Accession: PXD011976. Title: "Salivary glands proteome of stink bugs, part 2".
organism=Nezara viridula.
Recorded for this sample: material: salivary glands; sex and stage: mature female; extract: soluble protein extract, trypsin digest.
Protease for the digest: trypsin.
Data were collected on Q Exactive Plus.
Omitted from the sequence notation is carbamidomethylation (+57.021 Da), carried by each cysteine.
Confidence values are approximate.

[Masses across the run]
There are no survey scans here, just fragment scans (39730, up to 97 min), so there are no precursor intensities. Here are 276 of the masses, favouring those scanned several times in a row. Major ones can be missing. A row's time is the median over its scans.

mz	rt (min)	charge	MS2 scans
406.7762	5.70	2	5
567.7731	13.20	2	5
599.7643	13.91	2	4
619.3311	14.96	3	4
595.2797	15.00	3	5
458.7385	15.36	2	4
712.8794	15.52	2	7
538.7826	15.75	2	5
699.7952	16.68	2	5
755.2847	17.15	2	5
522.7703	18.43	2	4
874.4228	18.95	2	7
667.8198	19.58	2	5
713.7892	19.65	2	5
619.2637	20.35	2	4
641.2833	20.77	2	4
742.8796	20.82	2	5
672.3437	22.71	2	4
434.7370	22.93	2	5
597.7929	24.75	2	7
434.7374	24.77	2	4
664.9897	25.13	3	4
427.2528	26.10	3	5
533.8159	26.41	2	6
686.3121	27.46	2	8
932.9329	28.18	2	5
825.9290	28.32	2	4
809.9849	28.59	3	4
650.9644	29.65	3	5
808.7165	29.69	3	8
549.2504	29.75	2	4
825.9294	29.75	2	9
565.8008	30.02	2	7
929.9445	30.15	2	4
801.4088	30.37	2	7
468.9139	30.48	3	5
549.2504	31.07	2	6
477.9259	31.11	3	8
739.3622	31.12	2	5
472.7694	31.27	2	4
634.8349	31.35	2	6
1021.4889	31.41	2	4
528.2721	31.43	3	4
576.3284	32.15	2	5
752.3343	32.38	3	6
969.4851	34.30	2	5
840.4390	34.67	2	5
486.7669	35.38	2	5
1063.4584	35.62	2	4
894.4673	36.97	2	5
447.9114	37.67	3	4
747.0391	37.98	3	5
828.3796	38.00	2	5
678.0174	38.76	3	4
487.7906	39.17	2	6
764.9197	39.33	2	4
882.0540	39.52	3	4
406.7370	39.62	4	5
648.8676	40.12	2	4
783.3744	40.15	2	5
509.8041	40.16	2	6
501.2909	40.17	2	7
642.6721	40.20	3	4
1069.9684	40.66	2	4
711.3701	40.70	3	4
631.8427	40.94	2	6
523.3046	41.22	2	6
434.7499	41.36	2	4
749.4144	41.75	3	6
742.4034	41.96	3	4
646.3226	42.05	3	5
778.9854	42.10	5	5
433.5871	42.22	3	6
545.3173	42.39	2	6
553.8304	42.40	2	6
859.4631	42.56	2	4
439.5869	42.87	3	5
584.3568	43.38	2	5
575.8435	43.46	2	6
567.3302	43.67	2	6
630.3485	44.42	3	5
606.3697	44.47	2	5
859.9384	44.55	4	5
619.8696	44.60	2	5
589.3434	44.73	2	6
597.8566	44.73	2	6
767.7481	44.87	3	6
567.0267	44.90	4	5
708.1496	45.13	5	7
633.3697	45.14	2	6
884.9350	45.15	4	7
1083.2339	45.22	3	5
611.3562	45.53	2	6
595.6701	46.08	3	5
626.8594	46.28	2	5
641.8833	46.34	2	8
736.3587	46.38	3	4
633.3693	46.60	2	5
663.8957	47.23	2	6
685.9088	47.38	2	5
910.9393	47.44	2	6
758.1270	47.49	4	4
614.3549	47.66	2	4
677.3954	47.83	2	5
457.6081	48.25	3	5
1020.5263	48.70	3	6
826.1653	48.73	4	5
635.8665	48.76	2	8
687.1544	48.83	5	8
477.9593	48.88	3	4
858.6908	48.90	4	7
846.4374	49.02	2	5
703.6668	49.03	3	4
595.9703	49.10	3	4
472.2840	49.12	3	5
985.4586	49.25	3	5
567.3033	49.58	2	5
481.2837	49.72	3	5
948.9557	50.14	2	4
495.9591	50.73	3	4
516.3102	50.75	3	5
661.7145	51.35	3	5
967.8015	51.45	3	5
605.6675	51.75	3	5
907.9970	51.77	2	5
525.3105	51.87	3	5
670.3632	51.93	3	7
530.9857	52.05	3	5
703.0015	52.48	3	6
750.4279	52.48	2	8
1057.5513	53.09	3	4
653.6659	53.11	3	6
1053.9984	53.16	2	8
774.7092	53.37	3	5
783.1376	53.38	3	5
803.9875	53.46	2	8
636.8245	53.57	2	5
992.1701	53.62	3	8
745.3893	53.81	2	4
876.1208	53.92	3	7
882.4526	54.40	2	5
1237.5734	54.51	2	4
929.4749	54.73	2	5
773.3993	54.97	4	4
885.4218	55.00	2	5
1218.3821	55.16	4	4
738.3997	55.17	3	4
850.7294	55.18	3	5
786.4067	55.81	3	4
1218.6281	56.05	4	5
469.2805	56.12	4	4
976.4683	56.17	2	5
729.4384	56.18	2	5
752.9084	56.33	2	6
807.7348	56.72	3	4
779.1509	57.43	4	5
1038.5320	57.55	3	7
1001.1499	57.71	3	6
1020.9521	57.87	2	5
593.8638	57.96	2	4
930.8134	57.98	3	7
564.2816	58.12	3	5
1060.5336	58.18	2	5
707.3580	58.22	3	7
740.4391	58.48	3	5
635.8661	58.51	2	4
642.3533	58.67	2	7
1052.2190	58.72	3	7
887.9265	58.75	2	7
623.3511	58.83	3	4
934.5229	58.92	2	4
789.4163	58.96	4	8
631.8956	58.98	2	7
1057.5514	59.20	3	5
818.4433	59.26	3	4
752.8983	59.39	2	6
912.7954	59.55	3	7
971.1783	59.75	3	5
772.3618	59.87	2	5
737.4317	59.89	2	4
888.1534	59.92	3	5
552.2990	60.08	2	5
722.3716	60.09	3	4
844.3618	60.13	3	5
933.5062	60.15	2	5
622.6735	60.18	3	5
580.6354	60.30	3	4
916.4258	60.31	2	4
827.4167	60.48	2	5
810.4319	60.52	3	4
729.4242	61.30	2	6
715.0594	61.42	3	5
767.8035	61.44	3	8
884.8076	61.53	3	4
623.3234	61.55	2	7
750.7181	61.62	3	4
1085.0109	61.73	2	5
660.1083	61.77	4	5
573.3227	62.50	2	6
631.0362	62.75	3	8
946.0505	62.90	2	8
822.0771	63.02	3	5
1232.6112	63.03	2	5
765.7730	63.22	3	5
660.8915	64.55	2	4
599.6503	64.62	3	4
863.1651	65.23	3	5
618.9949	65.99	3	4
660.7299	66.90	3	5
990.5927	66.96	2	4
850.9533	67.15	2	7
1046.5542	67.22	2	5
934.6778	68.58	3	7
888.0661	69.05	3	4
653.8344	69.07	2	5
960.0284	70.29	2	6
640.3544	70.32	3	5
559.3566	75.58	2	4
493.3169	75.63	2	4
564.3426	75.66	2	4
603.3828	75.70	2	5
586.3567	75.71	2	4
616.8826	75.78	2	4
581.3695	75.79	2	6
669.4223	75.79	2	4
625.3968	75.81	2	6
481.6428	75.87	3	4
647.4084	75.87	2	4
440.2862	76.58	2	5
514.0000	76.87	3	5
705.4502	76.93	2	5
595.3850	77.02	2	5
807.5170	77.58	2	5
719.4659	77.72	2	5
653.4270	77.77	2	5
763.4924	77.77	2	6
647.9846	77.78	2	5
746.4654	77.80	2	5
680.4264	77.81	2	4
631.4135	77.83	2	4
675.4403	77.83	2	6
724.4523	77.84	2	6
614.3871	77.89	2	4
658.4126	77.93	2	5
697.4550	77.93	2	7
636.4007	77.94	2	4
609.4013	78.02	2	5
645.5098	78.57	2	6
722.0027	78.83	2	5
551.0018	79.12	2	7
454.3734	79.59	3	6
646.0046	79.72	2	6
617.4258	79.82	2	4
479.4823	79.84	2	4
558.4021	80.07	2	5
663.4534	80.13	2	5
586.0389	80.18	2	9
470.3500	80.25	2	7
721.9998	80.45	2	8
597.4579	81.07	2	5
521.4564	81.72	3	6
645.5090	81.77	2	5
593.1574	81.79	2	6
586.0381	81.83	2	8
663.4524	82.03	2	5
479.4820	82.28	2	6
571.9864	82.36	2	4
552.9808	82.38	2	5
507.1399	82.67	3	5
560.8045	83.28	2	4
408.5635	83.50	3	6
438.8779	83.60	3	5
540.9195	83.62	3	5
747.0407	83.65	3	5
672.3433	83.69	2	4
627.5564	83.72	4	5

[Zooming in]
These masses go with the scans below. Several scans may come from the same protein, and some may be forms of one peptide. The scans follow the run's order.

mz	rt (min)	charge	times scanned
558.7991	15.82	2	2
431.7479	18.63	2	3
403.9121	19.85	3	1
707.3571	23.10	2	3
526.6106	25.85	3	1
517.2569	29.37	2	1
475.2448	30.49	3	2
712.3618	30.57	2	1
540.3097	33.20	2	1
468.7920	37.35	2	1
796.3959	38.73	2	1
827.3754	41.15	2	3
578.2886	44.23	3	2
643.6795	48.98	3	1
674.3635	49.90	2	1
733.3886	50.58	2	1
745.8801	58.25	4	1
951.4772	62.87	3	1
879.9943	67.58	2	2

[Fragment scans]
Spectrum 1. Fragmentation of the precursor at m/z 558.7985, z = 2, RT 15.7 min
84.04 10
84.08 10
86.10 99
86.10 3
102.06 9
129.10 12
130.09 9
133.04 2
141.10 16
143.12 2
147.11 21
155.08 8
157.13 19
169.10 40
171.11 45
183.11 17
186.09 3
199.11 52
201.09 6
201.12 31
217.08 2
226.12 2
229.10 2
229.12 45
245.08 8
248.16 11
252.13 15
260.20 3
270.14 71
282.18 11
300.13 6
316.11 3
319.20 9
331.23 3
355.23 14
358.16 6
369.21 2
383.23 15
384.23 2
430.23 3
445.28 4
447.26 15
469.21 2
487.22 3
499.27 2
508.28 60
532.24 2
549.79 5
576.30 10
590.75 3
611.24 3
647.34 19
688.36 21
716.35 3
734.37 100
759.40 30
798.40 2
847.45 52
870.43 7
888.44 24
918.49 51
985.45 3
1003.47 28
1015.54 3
Likeliest peptide: TPAISAEQATK
Chance of being right: 99%
Runners-up: none
Protein: Dolichyl-diphosphooligosaccharide--protein glycosyltransferase subunit 2 (NEZAVI_LOCUS12781, A0A9P0HLS2)
Fragment annotation: {"147.11": "y1", "248.16": "y2", "319.20": "y3", "447.26": "y4", "576.30": "y5", "647.34": "y6", "734.37": "y7", "847.45": "y8", "918.49": "y9", "1015.54": "y10", "508.28": "y10++", "199.11": "b2", "270.14": "b3", "383.23": "b4", "798.40": "b8", "129.10": "y1-H2O", "130.09": "y1-NH3", "430.23": "y4-NH3", "716.35": "y7-H2O", "499.27": "y10-H2O++", "252.13": "b3-H2O", "171.11": "a2", "355.23": "a4", "549.79": "precursor-H2O++", "141.10": "int PA-CO", "169.10": "int PA", "183.11": "int IS-H2O", "201.09": "int AE", "201.12": "int IS", "282.18": "int PAI", "369.21": "int PAIS", "84.04": "imm(E-H2O)", "84.08": "imm(K-NH3)", "86.10": "imm(L/I)", "102.06": "imm(E)"}

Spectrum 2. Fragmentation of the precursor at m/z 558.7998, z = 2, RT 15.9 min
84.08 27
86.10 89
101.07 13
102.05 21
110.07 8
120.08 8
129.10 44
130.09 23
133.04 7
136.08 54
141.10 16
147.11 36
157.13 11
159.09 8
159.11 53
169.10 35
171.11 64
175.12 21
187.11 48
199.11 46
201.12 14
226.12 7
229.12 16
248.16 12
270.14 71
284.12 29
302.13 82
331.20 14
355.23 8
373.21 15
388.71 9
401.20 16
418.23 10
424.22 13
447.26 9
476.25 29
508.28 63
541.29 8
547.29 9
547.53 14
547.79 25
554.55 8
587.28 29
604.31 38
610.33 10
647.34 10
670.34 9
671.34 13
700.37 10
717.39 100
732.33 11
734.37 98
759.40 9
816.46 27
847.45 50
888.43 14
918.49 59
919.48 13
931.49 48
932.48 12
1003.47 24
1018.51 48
The same precursor as scan 1 and at about the same time. Shared peaks include scan 1's y1, y2, y4, y6, y7, y8, y9 and y10++.
Likeliest peptide: TPAISAEQATK
Chance of being right: 99%
Runners-up: none
Protein: Dolichyl-diphosphooligosaccharide--protein glycosyltransferase subunit 2 (NEZAVI_LOCUS12781, A0A9P0HLS2)
Fragment annotation: {"147.11": "y1", "248.16": "y2", "447.26": "y4", "647.34": "y6", "734.37": "y7", "847.45": "y8", "424.22": "y8++", "918.49": "y9", "508.28": "y10++", "199.11": "b2", "270.14": "b3", "541.29": "b6", "670.34": "b7", "129.10": "y1-H2O", "130.09": "y1-NH3", "171.11": "a2", "401.20": "int ISAE", "84.08": "imm(K-NH3)", "86.10": "imm(L/I)", "101.07": "imm(Q)", "102.05": "imm(E)"}

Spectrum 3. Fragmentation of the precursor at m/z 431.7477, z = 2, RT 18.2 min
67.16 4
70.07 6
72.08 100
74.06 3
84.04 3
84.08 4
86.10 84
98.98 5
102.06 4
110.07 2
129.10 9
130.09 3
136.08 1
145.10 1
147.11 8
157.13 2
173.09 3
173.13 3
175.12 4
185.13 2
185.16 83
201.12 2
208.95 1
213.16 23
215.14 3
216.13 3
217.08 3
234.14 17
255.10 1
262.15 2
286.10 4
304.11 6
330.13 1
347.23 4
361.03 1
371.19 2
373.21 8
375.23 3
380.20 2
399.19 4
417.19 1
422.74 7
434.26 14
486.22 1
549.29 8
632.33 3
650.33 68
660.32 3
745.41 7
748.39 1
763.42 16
Likeliest peptide: VLTDSLSK
Chance of being right: 99%
Runners-up: none
Protein: Dolichyl-diphosphooligosaccharide--protein glycosyltransferase subunit 2 (NEZAVI_LOCUS12781, A0A9P0HLS2)
Fragment annotation: {"147.11": "y1", "234.14": "y2", "347.23": "y3", "434.26": "y4", "549.29": "y5", "650.33": "y6", "763.42": "y7", "213.16": "b2", "129.10": "y1-H2O", "130.09": "y1-NH3", "216.13": "y2-H2O", "745.41": "y7-H2O", "373.21": "y7-H2O++", "185.16": "a2", "422.74": "precursor-H2O++", "173.13": "int SL-CO", "201.12": "int SL", "215.14": "int LT", "217.08": "int TD", "286.10": "int TDS-H2O", "304.11": "int TDS", "417.19": "int LTDS", "72.08": "imm(V)", "74.06": "imm(T)", "84.08": "imm(K-NH3)", "86.10": "imm(L/I)"}

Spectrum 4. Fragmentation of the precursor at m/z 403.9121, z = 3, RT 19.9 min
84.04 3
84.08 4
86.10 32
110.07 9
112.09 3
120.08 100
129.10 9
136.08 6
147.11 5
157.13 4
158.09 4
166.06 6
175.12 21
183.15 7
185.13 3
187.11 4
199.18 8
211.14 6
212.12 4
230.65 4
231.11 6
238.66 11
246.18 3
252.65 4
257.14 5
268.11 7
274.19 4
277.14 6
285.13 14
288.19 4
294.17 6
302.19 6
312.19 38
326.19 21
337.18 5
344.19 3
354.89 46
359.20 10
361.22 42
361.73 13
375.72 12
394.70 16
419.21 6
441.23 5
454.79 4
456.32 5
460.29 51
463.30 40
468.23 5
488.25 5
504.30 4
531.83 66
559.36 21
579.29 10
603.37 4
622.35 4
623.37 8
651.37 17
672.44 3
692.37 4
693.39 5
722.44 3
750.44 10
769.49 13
Likeliest peptide: FHRPIVVSVR
Chance of being right: 99%
Runners-up: none
Protein: Dolichyl-diphosphooligosaccharide--protein glycosyltransferase subunit 2 (NEZAVI_LOCUS12781, A0A9P0HLS2)
Fragment annotation: {"175.12": "y1", "274.19": "y2", "361.22": "y3", "460.29": "y4", "230.65": "y4++", "559.36": "y5", "672.44": "y6", "769.49": "y7", "463.30": "y8++", "531.83": "y9++", "354.89": "y9+++", "285.13": "b2", "441.23": "b3", "651.37": "b5", "326.19": "b5++", "750.44": "b6", "375.72": "b6++", "158.09": "y1-NH3", "344.19": "y3-NH3", "454.79": "y8-NH3++", "212.12": "b3-H2O++", "257.14": "a2", "623.37": "a5", "722.44": "a6", "183.15": "int PI-CO", "187.11": "int VS", "211.14": "int PI", "294.17": "int HR", "504.30": "int HRPI", "86.10": "imm(L/I)", "110.07": "imm(H)", "112.09": "imm(R-NH3)", "120.08": "imm(F)"}

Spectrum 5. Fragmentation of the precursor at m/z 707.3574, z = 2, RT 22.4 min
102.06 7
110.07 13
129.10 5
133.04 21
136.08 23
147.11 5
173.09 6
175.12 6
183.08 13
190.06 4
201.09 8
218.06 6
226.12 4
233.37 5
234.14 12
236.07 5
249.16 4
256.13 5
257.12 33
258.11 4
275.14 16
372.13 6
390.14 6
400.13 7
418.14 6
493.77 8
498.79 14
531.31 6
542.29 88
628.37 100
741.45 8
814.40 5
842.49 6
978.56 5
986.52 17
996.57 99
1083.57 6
Likeliest peptide: EAGCPGTLPPSISK
Chance of being right: 99%
Runners-up: none
Protein: Dolichyl-diphosphooligosaccharide--protein glycosyltransferase subunit 2 (NEZAVI_LOCUS12781, A0A9P0HLS2)
Fragment annotation: {"147.11": "y1", "234.14": "y2", "531.31": "y5", "628.37": "y6", "741.45": "y7", "842.49": "y8", "996.57": "y10", "498.79": "y10++", "201.09": "b2", "258.11": "b3", "418.14": "b4", "129.10": "y1-H2O", "978.56": "y10-H2O", "183.08": "b2-H2O", "400.13": "b4-H2O", "102.06": "a1", "173.09": "a2", "390.14": "a4", "190.06": "int GC-CO", "218.06": "int GC", "256.13": "int PGT", "372.13": "int GCPG", "133.04": "imm(C(cam))"}

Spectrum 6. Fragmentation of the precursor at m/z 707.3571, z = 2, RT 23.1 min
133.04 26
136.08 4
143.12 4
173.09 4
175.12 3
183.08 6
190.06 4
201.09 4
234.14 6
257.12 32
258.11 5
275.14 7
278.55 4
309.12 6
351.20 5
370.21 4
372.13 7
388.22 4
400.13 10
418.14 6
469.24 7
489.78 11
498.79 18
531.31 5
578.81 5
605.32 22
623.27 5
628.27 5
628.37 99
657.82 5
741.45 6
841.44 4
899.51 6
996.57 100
The same precursor as scan 5. The peaks in common include scan 5's b3, b4, y2, y5, y6, y7, y10 and y10++.
Likeliest peptide: EAGCPGTLPPSISK
Chance of being right: 99%
Runners-up: none
Protein: Dolichyl-diphosphooligosaccharide--protein glycosyltransferase subunit 2 (NEZAVI_LOCUS12781, A0A9P0HLS2)
Fragment annotation: {"234.14": "y2", "531.31": "y5", "628.37": "y6", "741.45": "y7", "899.51": "y9", "996.57": "y10", "498.79": "y10++", "578.81": "y11++", "201.09": "b2", "258.11": "b3", "418.14": "b4", "489.78": "y10-H2O++", "183.08": "b2-H2O", "400.13": "b4-H2O", "173.09": "a2", "372.13": "int GCPG", "133.04": "imm(C(cam))"}

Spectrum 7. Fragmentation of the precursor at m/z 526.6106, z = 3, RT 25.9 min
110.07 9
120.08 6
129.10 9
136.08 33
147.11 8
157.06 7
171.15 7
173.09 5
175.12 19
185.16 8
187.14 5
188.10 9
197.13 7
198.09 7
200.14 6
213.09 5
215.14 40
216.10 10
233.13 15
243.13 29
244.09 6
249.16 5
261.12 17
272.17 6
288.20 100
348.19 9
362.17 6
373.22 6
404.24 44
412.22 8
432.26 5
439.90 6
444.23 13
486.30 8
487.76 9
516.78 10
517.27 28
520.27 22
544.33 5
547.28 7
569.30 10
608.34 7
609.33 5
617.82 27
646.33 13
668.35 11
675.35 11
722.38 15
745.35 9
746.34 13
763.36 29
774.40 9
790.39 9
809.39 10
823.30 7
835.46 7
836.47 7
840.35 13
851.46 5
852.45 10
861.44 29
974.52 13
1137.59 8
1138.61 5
Likeliest peptide: LETPYISVQDKER
Chance of being right: 99%
Runners-up: none
Protein: Dolichyl-diphosphooligosaccharide--protein glycosyltransferase subunit 2 (NEZAVI_LOCUS12781, A0A9P0HLS2)
Fragment annotation: {"175.12": "y1", "432.26": "y3", "547.28": "y4", "774.40": "y6", "861.44": "y7", "974.52": "y8", "487.76": "y8++", "1137.59": "y9", "569.30": "y9++", "617.82": "y10++", "412.22": "y10+++", "668.35": "y11++", "243.13": "b2", "215.14": "a2", "362.17": "int TPY", "136.08": "imm(Y)"}

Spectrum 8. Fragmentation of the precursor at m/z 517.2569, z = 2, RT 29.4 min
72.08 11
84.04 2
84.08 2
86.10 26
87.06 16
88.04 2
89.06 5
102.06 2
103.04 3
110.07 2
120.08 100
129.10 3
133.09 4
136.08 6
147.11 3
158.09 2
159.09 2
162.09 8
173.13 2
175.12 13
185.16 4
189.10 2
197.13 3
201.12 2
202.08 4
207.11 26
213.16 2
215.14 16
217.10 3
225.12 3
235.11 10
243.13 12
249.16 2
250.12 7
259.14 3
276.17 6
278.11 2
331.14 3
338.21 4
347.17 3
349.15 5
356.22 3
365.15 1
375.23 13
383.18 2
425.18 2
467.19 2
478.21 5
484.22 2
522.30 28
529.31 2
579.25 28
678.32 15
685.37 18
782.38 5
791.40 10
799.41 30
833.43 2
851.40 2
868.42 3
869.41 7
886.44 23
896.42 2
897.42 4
Likeliest peptide: FSNYFVTR
Chance of being right: 99%
Runners-up: none
Protein: Dolichyl-diphosphooligosaccharide--protein glycosyltransferase subunit 2 (NEZAVI_LOCUS12781, A0A9P0HLS2)
Fragment annotation: {"175.12": "y1", "276.17": "y2", "375.23": "y3", "522.30": "y4", "685.37": "y5", "799.41": "y6", "886.44": "y7", "235.11": "b2", "349.15": "b3", "158.09": "y1-NH3", "259.14": "y2-NH3", "782.38": "y6-NH3", "868.42": "y7-H2O", "869.41": "y7-NH3", "217.10": "b2-H2O", "331.14": "b3-H2O", "207.11": "a2", "173.13": "int VT-CO", "201.12": "int VT", "202.08": "int SN", "250.12": "int NY-CO", "278.11": "int NY", "365.15": "int SNY", "425.18": "int NYF", "72.08": "imm(V)", "87.06": "imm(N)", "120.08": "imm(F)", "136.08": "imm(Y)"}

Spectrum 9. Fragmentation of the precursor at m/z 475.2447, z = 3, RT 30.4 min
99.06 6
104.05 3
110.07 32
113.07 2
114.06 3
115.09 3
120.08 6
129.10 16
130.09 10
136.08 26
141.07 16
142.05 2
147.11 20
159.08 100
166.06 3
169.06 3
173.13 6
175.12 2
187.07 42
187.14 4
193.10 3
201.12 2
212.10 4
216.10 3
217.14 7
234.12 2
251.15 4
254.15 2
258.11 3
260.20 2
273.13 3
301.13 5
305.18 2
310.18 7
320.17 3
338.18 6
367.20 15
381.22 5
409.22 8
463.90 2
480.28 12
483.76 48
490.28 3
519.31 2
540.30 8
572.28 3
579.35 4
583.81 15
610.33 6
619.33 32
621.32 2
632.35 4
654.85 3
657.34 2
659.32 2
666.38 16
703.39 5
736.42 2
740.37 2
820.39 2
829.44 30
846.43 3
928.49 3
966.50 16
Likeliest peptide: DAASIHYSVLGYK
Chance of being right: 99%
Runners-up: none
Protein: Dolichyl-diphosphooligosaccharide--protein glycosyltransferase subunit 2 (NEZAVI_LOCUS12781, A0A9P0HLS2)
Fragment annotation: {"147.11": "y1", "310.18": "y2", "367.20": "y3", "480.28": "y4", "579.35": "y5", "666.38": "y6", "829.44": "y7", "966.50": "y8", "483.76": "y8++", "540.30": "y9++", "583.81": "y10++", "619.33": "y11++", "654.85": "y12++", "187.07": "b2", "258.11": "b3", "129.10": "y1-H2O", "130.09": "y1-NH3", "610.33": "y11-H2O++", "169.06": "b2-H2O", "159.08": "a2", "173.13": "int SI-CO", "201.12": "int SI", "251.15": "int IH", "273.13": "int HY-CO", "301.13": "int HY", "320.17": "int SIH-H2O", "338.18": "int SIH", "409.22": "int ASIH", "110.07": "imm(H)", "136.08": "imm(Y)"}

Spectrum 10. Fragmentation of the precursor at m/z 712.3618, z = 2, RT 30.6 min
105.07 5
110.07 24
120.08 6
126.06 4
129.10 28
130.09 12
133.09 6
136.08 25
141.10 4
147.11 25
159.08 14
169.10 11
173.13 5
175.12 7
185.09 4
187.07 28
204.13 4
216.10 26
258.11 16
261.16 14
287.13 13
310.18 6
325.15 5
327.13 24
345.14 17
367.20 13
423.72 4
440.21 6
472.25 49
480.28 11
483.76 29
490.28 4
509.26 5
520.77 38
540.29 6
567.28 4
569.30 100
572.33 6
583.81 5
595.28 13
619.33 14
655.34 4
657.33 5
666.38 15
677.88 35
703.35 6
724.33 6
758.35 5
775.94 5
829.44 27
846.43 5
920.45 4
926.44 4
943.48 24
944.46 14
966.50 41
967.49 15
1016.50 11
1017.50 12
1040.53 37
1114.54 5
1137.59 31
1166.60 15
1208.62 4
Same neutral mass as scan 9, at another charge and at about the same time. The peaks in common include that scan's y4, y6, y7, y8, y8++, y9++, y10++ and y11++.
Likeliest peptide: DAASIHYSVLGYK
Chance of being right: 99%
Runners-up: none
Protein: Dolichyl-diphosphooligosaccharide--protein glycosyltransferase subunit 2 (NEZAVI_LOCUS12781, A0A9P0HLS2)
Fragment annotation: {"147.11": "y1", "310.18": "y2", "367.20": "y3", "480.28": "y4", "666.38": "y6", "829.44": "y7", "966.50": "y8", "483.76": "y8++", "540.29": "y9++", "1166.60": "y10", "583.81": "y10++", "619.33": "y11++", "187.07": "b2", "258.11": "b3", "345.14": "b4", "595.28": "b6", "758.35": "b7", "1114.54": "b11", "129.10": "y1-H2O", "130.09": "y1-NH3", "327.13": "b4-H2O", "440.21": "b5-H2O", "926.44": "b9-H2O", "159.08": "a2", "703.35": "precursor-H2O++", "110.07": "imm(H)", "136.08": "imm(Y)"}

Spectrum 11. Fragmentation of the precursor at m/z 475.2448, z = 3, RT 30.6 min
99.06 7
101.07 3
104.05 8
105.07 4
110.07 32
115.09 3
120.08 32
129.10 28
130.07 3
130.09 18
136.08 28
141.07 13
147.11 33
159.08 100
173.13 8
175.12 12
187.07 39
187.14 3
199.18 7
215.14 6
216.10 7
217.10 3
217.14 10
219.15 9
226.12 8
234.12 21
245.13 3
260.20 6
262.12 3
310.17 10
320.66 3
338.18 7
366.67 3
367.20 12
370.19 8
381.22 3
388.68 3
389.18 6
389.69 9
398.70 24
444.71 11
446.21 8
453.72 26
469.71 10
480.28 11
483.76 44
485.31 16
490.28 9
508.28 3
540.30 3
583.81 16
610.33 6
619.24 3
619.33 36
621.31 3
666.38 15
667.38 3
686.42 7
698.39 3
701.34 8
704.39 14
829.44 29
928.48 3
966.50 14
The same precursor as scan 9 and at about the same time. The peaks in common include scan 9's y4, y6, y7, y8, y8++, y9++, y10++ and y11++.
Likeliest peptide: DAASIHYSVLGYK
Chance of being right: 99%
Runners-up: none
Protein: Dolichyl-diphosphooligosaccharide--protein glycosyltransferase subunit 2 (NEZAVI_LOCUS12781, A0A9P0HLS2)
Fragment annotation: {"147.11": "y1", "310.17": "y2", "480.28": "y4", "666.38": "y6", "829.44": "y7", "966.50": "y8", "483.76": "y8++", "540.30": "y9++", "583.81": "y10++", "619.33": "y11++", "187.07": "b2", "129.10": "y1-H2O", "130.09": "y1-NH3", "610.33": "y11-H2O++", "159.08": "a2", "338.18": "int SIH", "110.07": "imm(H)", "136.08": "imm(Y)"}

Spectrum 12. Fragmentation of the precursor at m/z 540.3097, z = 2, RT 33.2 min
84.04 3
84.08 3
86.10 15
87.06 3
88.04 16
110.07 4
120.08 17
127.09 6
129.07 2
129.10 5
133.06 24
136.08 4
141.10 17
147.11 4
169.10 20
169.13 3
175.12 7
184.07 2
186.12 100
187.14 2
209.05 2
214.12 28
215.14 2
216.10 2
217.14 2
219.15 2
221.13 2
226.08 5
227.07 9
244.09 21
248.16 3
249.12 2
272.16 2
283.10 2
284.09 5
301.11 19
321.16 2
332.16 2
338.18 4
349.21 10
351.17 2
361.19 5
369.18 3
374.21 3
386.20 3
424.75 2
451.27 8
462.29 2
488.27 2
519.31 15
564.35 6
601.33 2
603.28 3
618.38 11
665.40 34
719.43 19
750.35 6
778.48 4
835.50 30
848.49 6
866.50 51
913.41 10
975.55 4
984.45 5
Likeliest peptide: NVFTVGLTTK
Chance of being right: 99%
Runners-up: none
Protein: Dolichyl-diphosphooligosaccharide--protein glycosyltransferase subunit 2 (NEZAVI_LOCUS12781, A0A9P0HLS2)
Fragment annotation: {"147.11": "y1", "248.16": "y2", "349.21": "y3", "462.29": "y4", "519.31": "y5", "618.38": "y6", "719.43": "y7", "866.50": "y8", "214.12": "b2", "361.19": "b3", "129.10": "y1-H2O", "848.49": "y8-H2O", "424.75": "y8-H2O++", "87.06": "a1", "186.12": "a2", "187.14": "int LT-CO", "215.14": "int LT", "221.13": "int FT-CO", "249.12": "int FT", "84.08": "imm(K-NH3)", "86.10": "imm(L/I)", "120.08": "imm(F)"}

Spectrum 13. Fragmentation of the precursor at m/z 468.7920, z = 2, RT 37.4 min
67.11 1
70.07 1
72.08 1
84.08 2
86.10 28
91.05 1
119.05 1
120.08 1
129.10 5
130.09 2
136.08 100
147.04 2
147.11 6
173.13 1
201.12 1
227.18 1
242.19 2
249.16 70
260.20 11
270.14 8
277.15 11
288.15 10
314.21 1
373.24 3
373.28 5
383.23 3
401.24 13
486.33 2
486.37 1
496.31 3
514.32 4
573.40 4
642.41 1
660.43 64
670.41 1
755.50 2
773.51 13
Likeliest peptide: YLSSLLLK
Chance of being right: 99%
Runners-up: none
Protein: Dolichyl-diphosphooligosaccharide--protein glycosyltransferase subunit 2 (NEZAVI_LOCUS12781, A0A9P0HLS2)
Fragment annotation: {"147.11": "y1", "260.20": "y2", "373.28": "y3", "486.37": "y4", "573.40": "y5", "660.43": "y6", "773.51": "y7", "277.15": "b2", "129.10": "y1-H2O", "130.09": "y1-NH3", "242.19": "y2-H2O", "642.41": "y6-H2O", "755.50": "y7-H2O", "249.16": "a2", "173.13": "int LS-CO", "201.12": "int LS", "227.18": "int LL", "270.14": "int LSS-H2O", "288.15": "int LSS", "314.21": "int SLL", "401.24": "int LSSL", "84.08": "imm(K-NH3)", "86.10": "imm(L/I)", "136.08": "imm(Y)"}

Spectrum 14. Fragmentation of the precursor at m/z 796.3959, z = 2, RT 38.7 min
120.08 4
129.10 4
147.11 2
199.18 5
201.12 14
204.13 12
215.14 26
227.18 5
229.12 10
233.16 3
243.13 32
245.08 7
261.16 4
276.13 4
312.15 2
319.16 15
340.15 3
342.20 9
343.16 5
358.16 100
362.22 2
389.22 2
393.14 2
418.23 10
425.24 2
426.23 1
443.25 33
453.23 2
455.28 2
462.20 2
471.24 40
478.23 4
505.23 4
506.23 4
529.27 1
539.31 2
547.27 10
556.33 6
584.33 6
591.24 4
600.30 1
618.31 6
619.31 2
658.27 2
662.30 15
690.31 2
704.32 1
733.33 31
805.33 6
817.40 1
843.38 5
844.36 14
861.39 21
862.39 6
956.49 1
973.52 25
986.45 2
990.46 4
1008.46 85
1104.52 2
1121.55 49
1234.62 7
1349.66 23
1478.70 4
Likeliest peptide: IEDIIFQADEVDGK
Chance of being right: 99%
Runners-up: none
Protein: Dolichyl-diphosphooligosaccharide--protein glycosyltransferase subunit 2 (NEZAVI_LOCUS12781, A0A9P0HLS2)
Fragment annotation: {"147.11": "y1", "204.13": "y2", "319.16": "y3", "418.23": "y4", "547.27": "y5", "662.30": "y6", "733.33": "y7", "861.39": "y8", "1008.46": "y9", "1121.55": "y10", "1234.62": "y11", "1349.66": "y12", "1478.70": "y13", "243.13": "b2", "358.16": "b3", "471.24": "b4", "584.33": "b5", "129.10": "y1-H2O", "529.27": "y5-H2O", "843.38": "y8-H2O", "844.36": "y8-NH3", "990.46": "y9-H2O", "1104.52": "y10-NH3", "340.15": "b3-H2O", "453.23": "b4-H2O", "215.14": "a2", "443.25": "a4", "556.33": "a5", "199.18": "int II-CO", "201.12": "int DI-CO", "227.18": "int II", "229.12": "int DI", "233.16": "int IF-CO", "245.08": "int ED", "261.16": "int IF", "276.13": "int FQ", "342.20": "int DII", "462.20": "int FQAD", "120.08": "imm(F)"}

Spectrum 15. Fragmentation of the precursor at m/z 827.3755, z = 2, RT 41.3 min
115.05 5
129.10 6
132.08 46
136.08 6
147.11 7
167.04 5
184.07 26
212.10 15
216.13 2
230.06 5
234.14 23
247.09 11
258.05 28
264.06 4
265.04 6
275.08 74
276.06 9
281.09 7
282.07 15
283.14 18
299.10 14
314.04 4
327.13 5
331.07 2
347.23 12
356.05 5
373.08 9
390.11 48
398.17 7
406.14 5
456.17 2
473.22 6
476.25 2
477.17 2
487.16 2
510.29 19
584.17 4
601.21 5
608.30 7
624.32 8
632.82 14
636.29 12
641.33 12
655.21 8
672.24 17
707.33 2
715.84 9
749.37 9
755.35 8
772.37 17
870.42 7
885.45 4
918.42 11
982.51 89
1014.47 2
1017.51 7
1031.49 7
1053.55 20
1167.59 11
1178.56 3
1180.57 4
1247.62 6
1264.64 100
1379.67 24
Likeliest peptide: EGADTYFYVSSTWK
Chance of being right: 75%
Runners-up: another sequence or form (prob. 25%)
Protein: Dolichyl-diphosphooligosaccharide--protein glycosyltransferase subunit 2 (NEZAVI_LOCUS12781, A0A9P0HLS2), if the peptide is right
Fragment annotation: {"147.11": "y1", "608.30": "y5", "870.42": "y7", "1017.51": "y8", "1180.57": "y9", "129.10": "y1-H2O", "456.17": "b5-H2O", "136.08": "imm(Y)"}

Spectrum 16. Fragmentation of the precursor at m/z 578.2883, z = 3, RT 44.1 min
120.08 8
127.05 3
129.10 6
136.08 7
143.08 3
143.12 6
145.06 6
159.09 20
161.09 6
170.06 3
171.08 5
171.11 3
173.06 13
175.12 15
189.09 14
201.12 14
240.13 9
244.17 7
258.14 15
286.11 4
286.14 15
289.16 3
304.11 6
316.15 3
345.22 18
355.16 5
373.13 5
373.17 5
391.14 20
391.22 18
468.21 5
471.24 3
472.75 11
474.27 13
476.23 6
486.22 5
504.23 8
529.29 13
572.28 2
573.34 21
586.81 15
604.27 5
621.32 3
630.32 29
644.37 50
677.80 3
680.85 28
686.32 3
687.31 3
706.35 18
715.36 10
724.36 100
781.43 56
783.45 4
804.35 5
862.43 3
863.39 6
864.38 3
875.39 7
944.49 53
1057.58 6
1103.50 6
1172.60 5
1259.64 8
Likeliest peptide: DGISTSDIYHAVEGLR
Chance of being right: 99%
Runners-up: none
Protein: Dolichyl-diphosphooligosaccharide--protein glycosyltransferase subunit 2 (NEZAVI_LOCUS12781, A0A9P0HLS2)
Fragment annotation: {"175.12": "y1", "345.22": "y3", "474.27": "y4", "573.34": "y5", "644.37": "y6", "781.43": "y7", "391.22": "y7++", "944.49": "y8", "472.75": "y8++", "1057.58": "y9", "529.29": "y9++", "1172.60": "y10", "586.81": "y10++", "1259.64": "y11", "630.32": "y11++", "680.85": "y12++", "724.36": "y13++", "173.06": "b2", "286.14": "b3", "373.17": "b4", "621.32": "y11-H2O++", "715.36": "y13-H2O++", "355.16": "b4-H2O", "145.06": "a2", "258.14": "a3", "572.28": "precursor-H2O+++", "143.12": "int GI-CO", "161.09": "int ST-CO", "171.08": "int ST-H2O", "171.11": "int GI", "189.09": "int ST", "201.12": "int IS", "304.11": "int TSD", "316.15": "int SDI", "391.14": "int STSD", "471.24": "int YHAV", "136.08": "imm(Y)"}

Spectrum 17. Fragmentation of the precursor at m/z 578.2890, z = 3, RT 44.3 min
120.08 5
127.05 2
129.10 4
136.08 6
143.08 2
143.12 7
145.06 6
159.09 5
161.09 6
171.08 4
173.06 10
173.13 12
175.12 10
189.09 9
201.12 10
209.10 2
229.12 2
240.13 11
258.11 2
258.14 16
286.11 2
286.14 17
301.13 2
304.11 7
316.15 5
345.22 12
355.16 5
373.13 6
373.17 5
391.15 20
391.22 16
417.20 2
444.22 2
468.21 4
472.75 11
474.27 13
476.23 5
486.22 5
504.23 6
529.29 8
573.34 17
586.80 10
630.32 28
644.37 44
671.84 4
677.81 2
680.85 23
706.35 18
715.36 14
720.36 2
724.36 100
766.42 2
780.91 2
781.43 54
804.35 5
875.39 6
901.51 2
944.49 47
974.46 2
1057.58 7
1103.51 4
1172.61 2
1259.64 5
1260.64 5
The same precursor as scan 16 and at about the same time. Shared peaks include that scan's y9, y9++, y10, y10++, y11, y11++, y12++ and y13++.
Likeliest peptide: DGISTSDIYHAVEGLR
Chance of being right: 99%
Runners-up: none
Protein: Dolichyl-diphosphooligosaccharide--protein glycosyltransferase subunit 2 (NEZAVI_LOCUS12781, A0A9P0HLS2)
Fragment annotation: {"175.12": "y1", "345.22": "y3", "474.27": "y4", "573.34": "y5", "644.37": "y6", "781.43": "y7", "391.22": "y7++", "944.49": "y8", "472.75": "y8++", "1057.58": "y9", "529.29": "y9++", "1172.61": "y10", "586.80": "y10++", "1259.64": "y11", "630.32": "y11++", "680.85": "y12++", "724.36": "y13++", "780.91": "y14++", "173.06": "b2", "286.14": "b3", "373.17": "b4", "671.84": "y12-H2O++", "715.36": "y13-H2O++", "355.16": "b4-H2O", "145.06": "a2", "258.14": "a3", "161.09": "int ST-CO", "171.08": "int ST-H2O", "173.13": "int IS-CO", "189.09": "int ST", "201.12": "int IS", "209.10": "int HA", "229.12": "int DI", "301.13": "int YH", "304.11": "int TSD", "316.15": "int SDI", "391.15": "int STSD", "417.20": "int TSDI", "136.08": "imm(Y)", "1260.64": "y11 M+1"}

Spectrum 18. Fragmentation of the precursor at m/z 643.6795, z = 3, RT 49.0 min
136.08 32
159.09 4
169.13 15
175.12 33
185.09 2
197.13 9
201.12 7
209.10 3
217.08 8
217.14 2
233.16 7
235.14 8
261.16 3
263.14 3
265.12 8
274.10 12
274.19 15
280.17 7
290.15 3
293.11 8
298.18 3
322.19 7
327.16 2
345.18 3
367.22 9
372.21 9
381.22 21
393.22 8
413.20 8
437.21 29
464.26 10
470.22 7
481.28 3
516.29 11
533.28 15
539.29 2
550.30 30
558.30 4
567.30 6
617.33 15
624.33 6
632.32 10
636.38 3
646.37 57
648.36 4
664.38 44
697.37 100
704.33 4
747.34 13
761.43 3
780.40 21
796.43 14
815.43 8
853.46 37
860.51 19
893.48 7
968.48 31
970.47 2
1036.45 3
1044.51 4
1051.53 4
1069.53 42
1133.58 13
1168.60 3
Likeliest peptide: ALHAASLPVTDGVFLFDR
Chance of being right: 99%
Runners-up: none
Protein: Dolichyl-diphosphooligosaccharide--protein glycosyltransferase subunit 2 (NEZAVI_LOCUS12781, A0A9P0HLS2)
Fragment annotation: {"175.12": "y1", "290.15": "y2", "437.21": "y3", "550.30": "y4", "697.37": "y5", "796.43": "y6", "853.46": "y7", "968.48": "y8", "1069.53": "y9", "1168.60": "y10", "322.19": "b3", "393.22": "b4", "464.26": "b5", "664.38": "b7", "761.43": "b8", "381.22": "b8++", "481.28": "b10++", "1133.58": "b12", "567.30": "b12++", "1051.53": "y9-H2O", "624.33": "y11-H2O++", "533.28": "b6-H2O", "646.37": "b7-H2O", "372.21": "b8-H2O++", "558.30": "b12-H2O++", "636.38": "a7", "169.13": "int PV-CO", "197.13": "int PV", "201.12": "int SL", "209.10": "int HA", "217.08": "int TD", "233.16": "int FL-CO", "261.16": "int FL", "274.10": "int TDG", "280.17": "int SLP-H2O", "298.18": "int SLP", "413.20": "int PVTD", "470.22": "int PVTDG"}

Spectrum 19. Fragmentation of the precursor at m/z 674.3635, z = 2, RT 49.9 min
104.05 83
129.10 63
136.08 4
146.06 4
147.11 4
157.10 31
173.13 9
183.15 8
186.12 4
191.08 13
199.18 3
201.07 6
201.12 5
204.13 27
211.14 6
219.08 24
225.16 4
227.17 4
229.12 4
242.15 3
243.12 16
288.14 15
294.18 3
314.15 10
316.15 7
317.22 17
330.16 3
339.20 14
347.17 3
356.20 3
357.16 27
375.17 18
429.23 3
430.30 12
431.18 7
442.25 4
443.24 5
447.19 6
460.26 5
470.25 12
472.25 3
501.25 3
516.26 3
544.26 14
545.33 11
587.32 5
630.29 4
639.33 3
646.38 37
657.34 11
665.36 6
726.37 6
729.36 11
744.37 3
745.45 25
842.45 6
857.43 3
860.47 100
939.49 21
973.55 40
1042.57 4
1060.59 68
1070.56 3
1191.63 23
Likeliest peptide: GVMSIDVTDLLGK
Chance of being right: 99%
Runners-up: none
Protein: Dolichyl-diphosphooligosaccharide--protein glycosyltransferase subunit 2 (NEZAVI_LOCUS12781, A0A9P0HLS2)
Fragment annotation: {"147.11": "y1", "204.13": "y2", "317.22": "y3", "430.30": "y4", "545.33": "y5", "646.38": "y6", "745.45": "y7", "860.47": "y8", "973.55": "y9", "1060.59": "y10", "1191.63": "y11", "157.10": "b2", "288.14": "b3", "375.17": "b4", "186.12": "y2-H2O", "842.45": "y8-H2O", "1042.57": "y10-H2O", "587.32": "y11-H2O++", "357.16": "b4-H2O", "470.25": "b5-H2O", "129.10": "a2", "347.17": "a4", "665.36": "precursor-H2O++", "173.13": "int SI-CO", "191.08": "int MS-CO", "199.18": "int LL-CO", "201.07": "int MS-H2O", "201.12": "int SI", "219.08": "int MS", "227.17": "int LL", "229.12": "int ID", "316.15": "int SID", "429.23": "int IDVT", "431.18": "int DVTD", "447.19": "int MSID", "104.05": "imm(M)"}
Apparently also in the isolation window: IQTFYNDSLPIVEYYR (3+), giving b2 242.15, y3 501.25, y4 630.29, y5 729.36, y7 939.49

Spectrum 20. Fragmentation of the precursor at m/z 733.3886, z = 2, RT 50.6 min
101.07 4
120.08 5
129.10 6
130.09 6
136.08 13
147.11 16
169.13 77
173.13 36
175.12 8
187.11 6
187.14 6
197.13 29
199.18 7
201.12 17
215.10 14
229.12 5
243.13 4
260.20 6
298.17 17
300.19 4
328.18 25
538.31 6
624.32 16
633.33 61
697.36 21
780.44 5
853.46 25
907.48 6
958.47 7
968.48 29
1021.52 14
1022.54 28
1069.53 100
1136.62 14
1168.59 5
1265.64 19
Relative to scan 18, the neutral mass is about 463.25 Da lighter. The peaks in common include that scan's y1, y5, y7, y8, y9 and y10. Shifted by that mass: that scan's b7 to 201.12 (b2 here), b8 to 298.17 (b3 here).
Likeliest peptide: SLPVTDGVFLFDR
Chance of being right: 99%
Runners-up: none
Protein: Dolichyl-diphosphooligosaccharide--protein glycosyltransferase subunit 2 (NEZAVI_LOCUS12781, A0A9P0HLS2)
Fragment annotation: {"175.12": "y1", "697.36": "y5", "853.46": "y7", "968.48": "y8", "1069.53": "y9", "1168.59": "y10", "1265.64": "y11", "633.33": "y11++", "201.12": "b2", "298.17": "b3", "624.32": "y11-H2O++", "173.13": "a2", "169.13": "int PV-CO", "197.13": "int PV", "120.08": "imm(F)"}

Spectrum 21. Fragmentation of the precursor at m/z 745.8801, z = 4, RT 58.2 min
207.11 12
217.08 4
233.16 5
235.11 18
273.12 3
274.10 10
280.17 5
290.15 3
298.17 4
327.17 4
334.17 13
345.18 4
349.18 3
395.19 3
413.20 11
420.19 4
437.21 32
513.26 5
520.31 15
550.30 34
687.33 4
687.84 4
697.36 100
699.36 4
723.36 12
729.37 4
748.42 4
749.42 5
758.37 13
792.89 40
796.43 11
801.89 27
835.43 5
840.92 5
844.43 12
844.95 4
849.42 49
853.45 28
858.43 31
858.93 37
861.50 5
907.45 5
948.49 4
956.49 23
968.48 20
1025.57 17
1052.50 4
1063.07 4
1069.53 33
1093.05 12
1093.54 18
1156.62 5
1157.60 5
Relative to scan 18, the neutral mass is about 1051.47 Da heavier. Shared peaks include scan 18's y2, y3, y4, y5, y6, y7, y8 and y9. Moved by the same mass, divided by the ion's charge: scan 18's b12++ to 1093.05 (b22++ here).
Likeliest peptide: KDDSVSSLGYALHAASLPVTDGVFLFDR
Chance of being right: 90%
Runners-up: none
Protein: Dolichyl-diphosphooligosaccharide--protein glycosyltransferase subunit 2 (NEZAVI_LOCUS12781, A0A9P0HLS2)
Fragment annotation: {"290.15": "y2", "437.21": "y3", "550.30": "y4", "697.36": "y5", "349.18": "y5++", "796.43": "y6", "853.45": "y7", "968.48": "y8", "1069.53": "y9", "1052.50": "b10", "687.33": "b13++", "758.37": "b15++", "801.89": "b16++", "858.43": "b17++", "956.49": "b19++", "1093.05": "b22++", "273.12": "y2-NH3", "420.19": "y3-NH3", "835.43": "y7-H2O", "792.89": "b16-H2O++", "849.42": "b17-H2O++", "207.11": "int YA-CO", "217.08": "int TD", "235.11": "int YA", "274.10": "int TDG", "280.17": "int SLP-H2O", "298.17": "int SLP", "334.17": "int LGY", "345.18": "int SSLG", "413.20": "int PVTD", "687.84": "b13++ M+1", "858.93": "b17++ M+1", "1093.54": "b22++ M+1"}

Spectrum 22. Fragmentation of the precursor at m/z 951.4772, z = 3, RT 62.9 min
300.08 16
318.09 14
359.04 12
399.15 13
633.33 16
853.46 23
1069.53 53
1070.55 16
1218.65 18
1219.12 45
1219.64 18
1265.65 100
Relative to scan 20, the neutral mass is about 1386.65 Da heavier. Recurring here: scan 20's y7, y9, y11 and y11++.
Likeliest peptide: DDSVSSLGYALHAASLPVTDGVFLFDR
Chance of being right: 60%
Runners-up: another sequence or form (prob. 40%)
Protein: Dolichyl-diphosphooligosaccharide--protein glycosyltransferase subunit 2 (NEZAVI_LOCUS12781, A0A9P0HLS2), if the peptide is right
Fragment annotation: {"853.46": "y7", "1069.53": "y9", "1265.65": "y11", "633.33": "y11++", "1218.65": "y23++", "318.09": "b3", "300.08": "b3-H2O", "399.15": "b4-H2O"}

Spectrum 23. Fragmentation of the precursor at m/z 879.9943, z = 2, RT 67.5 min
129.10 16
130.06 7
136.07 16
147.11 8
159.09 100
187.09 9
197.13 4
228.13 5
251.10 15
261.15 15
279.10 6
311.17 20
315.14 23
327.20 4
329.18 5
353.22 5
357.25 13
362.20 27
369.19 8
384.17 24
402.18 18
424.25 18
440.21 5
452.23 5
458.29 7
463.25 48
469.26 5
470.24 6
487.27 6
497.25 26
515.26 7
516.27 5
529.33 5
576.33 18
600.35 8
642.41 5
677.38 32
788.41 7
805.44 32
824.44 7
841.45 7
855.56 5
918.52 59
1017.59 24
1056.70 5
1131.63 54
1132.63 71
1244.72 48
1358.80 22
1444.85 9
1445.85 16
Likeliest peptide: GAWSLLNVLQTLTTNK
Chance of being right: 99%
Runners-up: none
Protein: Dolichyl-diphosphooligosaccharide--protein glycosyltransferase subunit 2 (NEZAVI_LOCUS12781, A0A9P0HLS2)
Fragment annotation: {"147.11": "y1", "261.15": "y2", "362.20": "y3", "463.25": "y4", "576.33": "y5", "677.38": "y6", "805.44": "y7", "918.52": "y8", "1017.59": "y9", "1131.63": "y10", "1244.72": "y11", "315.14": "b3", "402.18": "b4", "515.26": "b5", "841.45": "b8", "129.10": "y1-H2O", "788.41": "y7-NH3", "384.17": "b4-H2O", "497.25": "b5-H2O", "487.27": "a5", "228.13": "int LN", "327.20": "int LNV", "159.09": "imm(W)", "1132.63": "y10 M+1"}
Apparently also in the isolation window: DYYENNDNPINDISILVLATPIK (3+), giving b2 279.10, y3 357.25, y4 458.29, y5 529.33, y6 642.41

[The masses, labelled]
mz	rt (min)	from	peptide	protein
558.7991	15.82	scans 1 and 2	TPAISAEQATK	Dolichyl-diphosphooligosaccharide--protein glycosyltransferase subunit 2 (A0A9P0HLS2)
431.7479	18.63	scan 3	VLTDSLSK	Dolichyl-diphosphooligosaccharide--protein glycosyltransferase subunit 2 (A0A9P0HLS2)
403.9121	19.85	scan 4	FHRPIVVSVR	Dolichyl-diphosphooligosaccharide--protein glycosyltransferase subunit 2 (A0A9P0HLS2)
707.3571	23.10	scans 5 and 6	EAGCPGTLPPSISK	Dolichyl-diphosphooligosaccharide--protein glycosyltransferase subunit 2 (A0A9P0HLS2)
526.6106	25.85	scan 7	LETPYISVQDKER	Dolichyl-diphosphooligosaccharide--protein glycosyltransferase subunit 2 (A0A9P0HLS2)
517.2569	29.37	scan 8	FSNYFVTR	Dolichyl-diphosphooligosaccharide--protein glycosyltransferase subunit 2 (A0A9P0HLS2)
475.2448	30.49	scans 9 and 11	DAASIHYSVLGYK	Dolichyl-diphosphooligosaccharide--protein glycosyltransferase subunit 2 (A0A9P0HLS2)
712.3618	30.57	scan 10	DAASIHYSVLGYK	Dolichyl-diphosphooligosaccharide--protein glycosyltransferase subunit 2 (A0A9P0HLS2)
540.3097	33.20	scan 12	NVFTVGLTTK	Dolichyl-diphosphooligosaccharide--protein glycosyltransferase subunit 2 (A0A9P0HLS2)
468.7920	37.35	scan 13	YLSSLLLK	Dolichyl-diphosphooligosaccharide--protein glycosyltransferase subunit 2 (A0A9P0HLS2)
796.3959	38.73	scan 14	IEDIIFQADEVDGK	Dolichyl-diphosphooligosaccharide--protein glycosyltransferase subunit 2 (A0A9P0HLS2)
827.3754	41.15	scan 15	EGADTYFYVSSTWK (uncertain)	Dolichyl-diphosphooligosaccharide--protein glycosyltransferase subunit 2 (A0A9P0HLS2), if the peptide is right
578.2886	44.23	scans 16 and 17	DGISTSDIYHAVEGLR	Dolichyl-diphosphooligosaccharide--protein glycosyltransferase subunit 2 (A0A9P0HLS2)
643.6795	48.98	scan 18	ALHAASLPVTDGVFLFDR	Dolichyl-diphosphooligosaccharide--protein glycosyltransferase subunit 2 (A0A9P0HLS2)
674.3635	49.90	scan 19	GVMSIDVTDLLGK	Dolichyl-diphosphooligosaccharide--protein glycosyltransferase subunit 2 (A0A9P0HLS2)
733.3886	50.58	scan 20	SLPVTDGVFLFDR	Dolichyl-diphosphooligosaccharide--protein glycosyltransferase subunit 2 (A0A9P0HLS2)
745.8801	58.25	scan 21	KDDSVSSLGYALHAASLPVTDGVFLFDR	Dolichyl-diphosphooligosaccharide--protein glycosyltransferase subunit 2 (A0A9P0HLS2)
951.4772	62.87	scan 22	DDSVSSLGYALHAASLPVTDGVFLFDR (uncertain)	Dolichyl-diphosphooligosaccharide--protein glycosyltransferase subunit 2 (A0A9P0HLS2), if the peptide is right
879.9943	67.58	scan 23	GAWSLLNVLQTLTTNK	Dolichyl-diphosphooligosaccharide--protein glycosyltransferase subunit 2 (A0A9P0HLS2)

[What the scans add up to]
- Scans 1, 2, 3, 4, 5, 6, 7, 8, 9, 10, 11, 12, 13, 14, 16, 17, 18, 19, 20, 21 and 23: 16 peptides of Dolichyl-diphosphooligosaccharide--protein glycosyltransferase subunit 2 (NEZAVI_LOCUS12781, A0A9P0HLS2). These scans cover residues 27-39, 42-64, 79-86, 101-138, 160-201, 229-247, 255-280 and 287-299 of its 635 residues. Scans 15 and 22 may belong here too.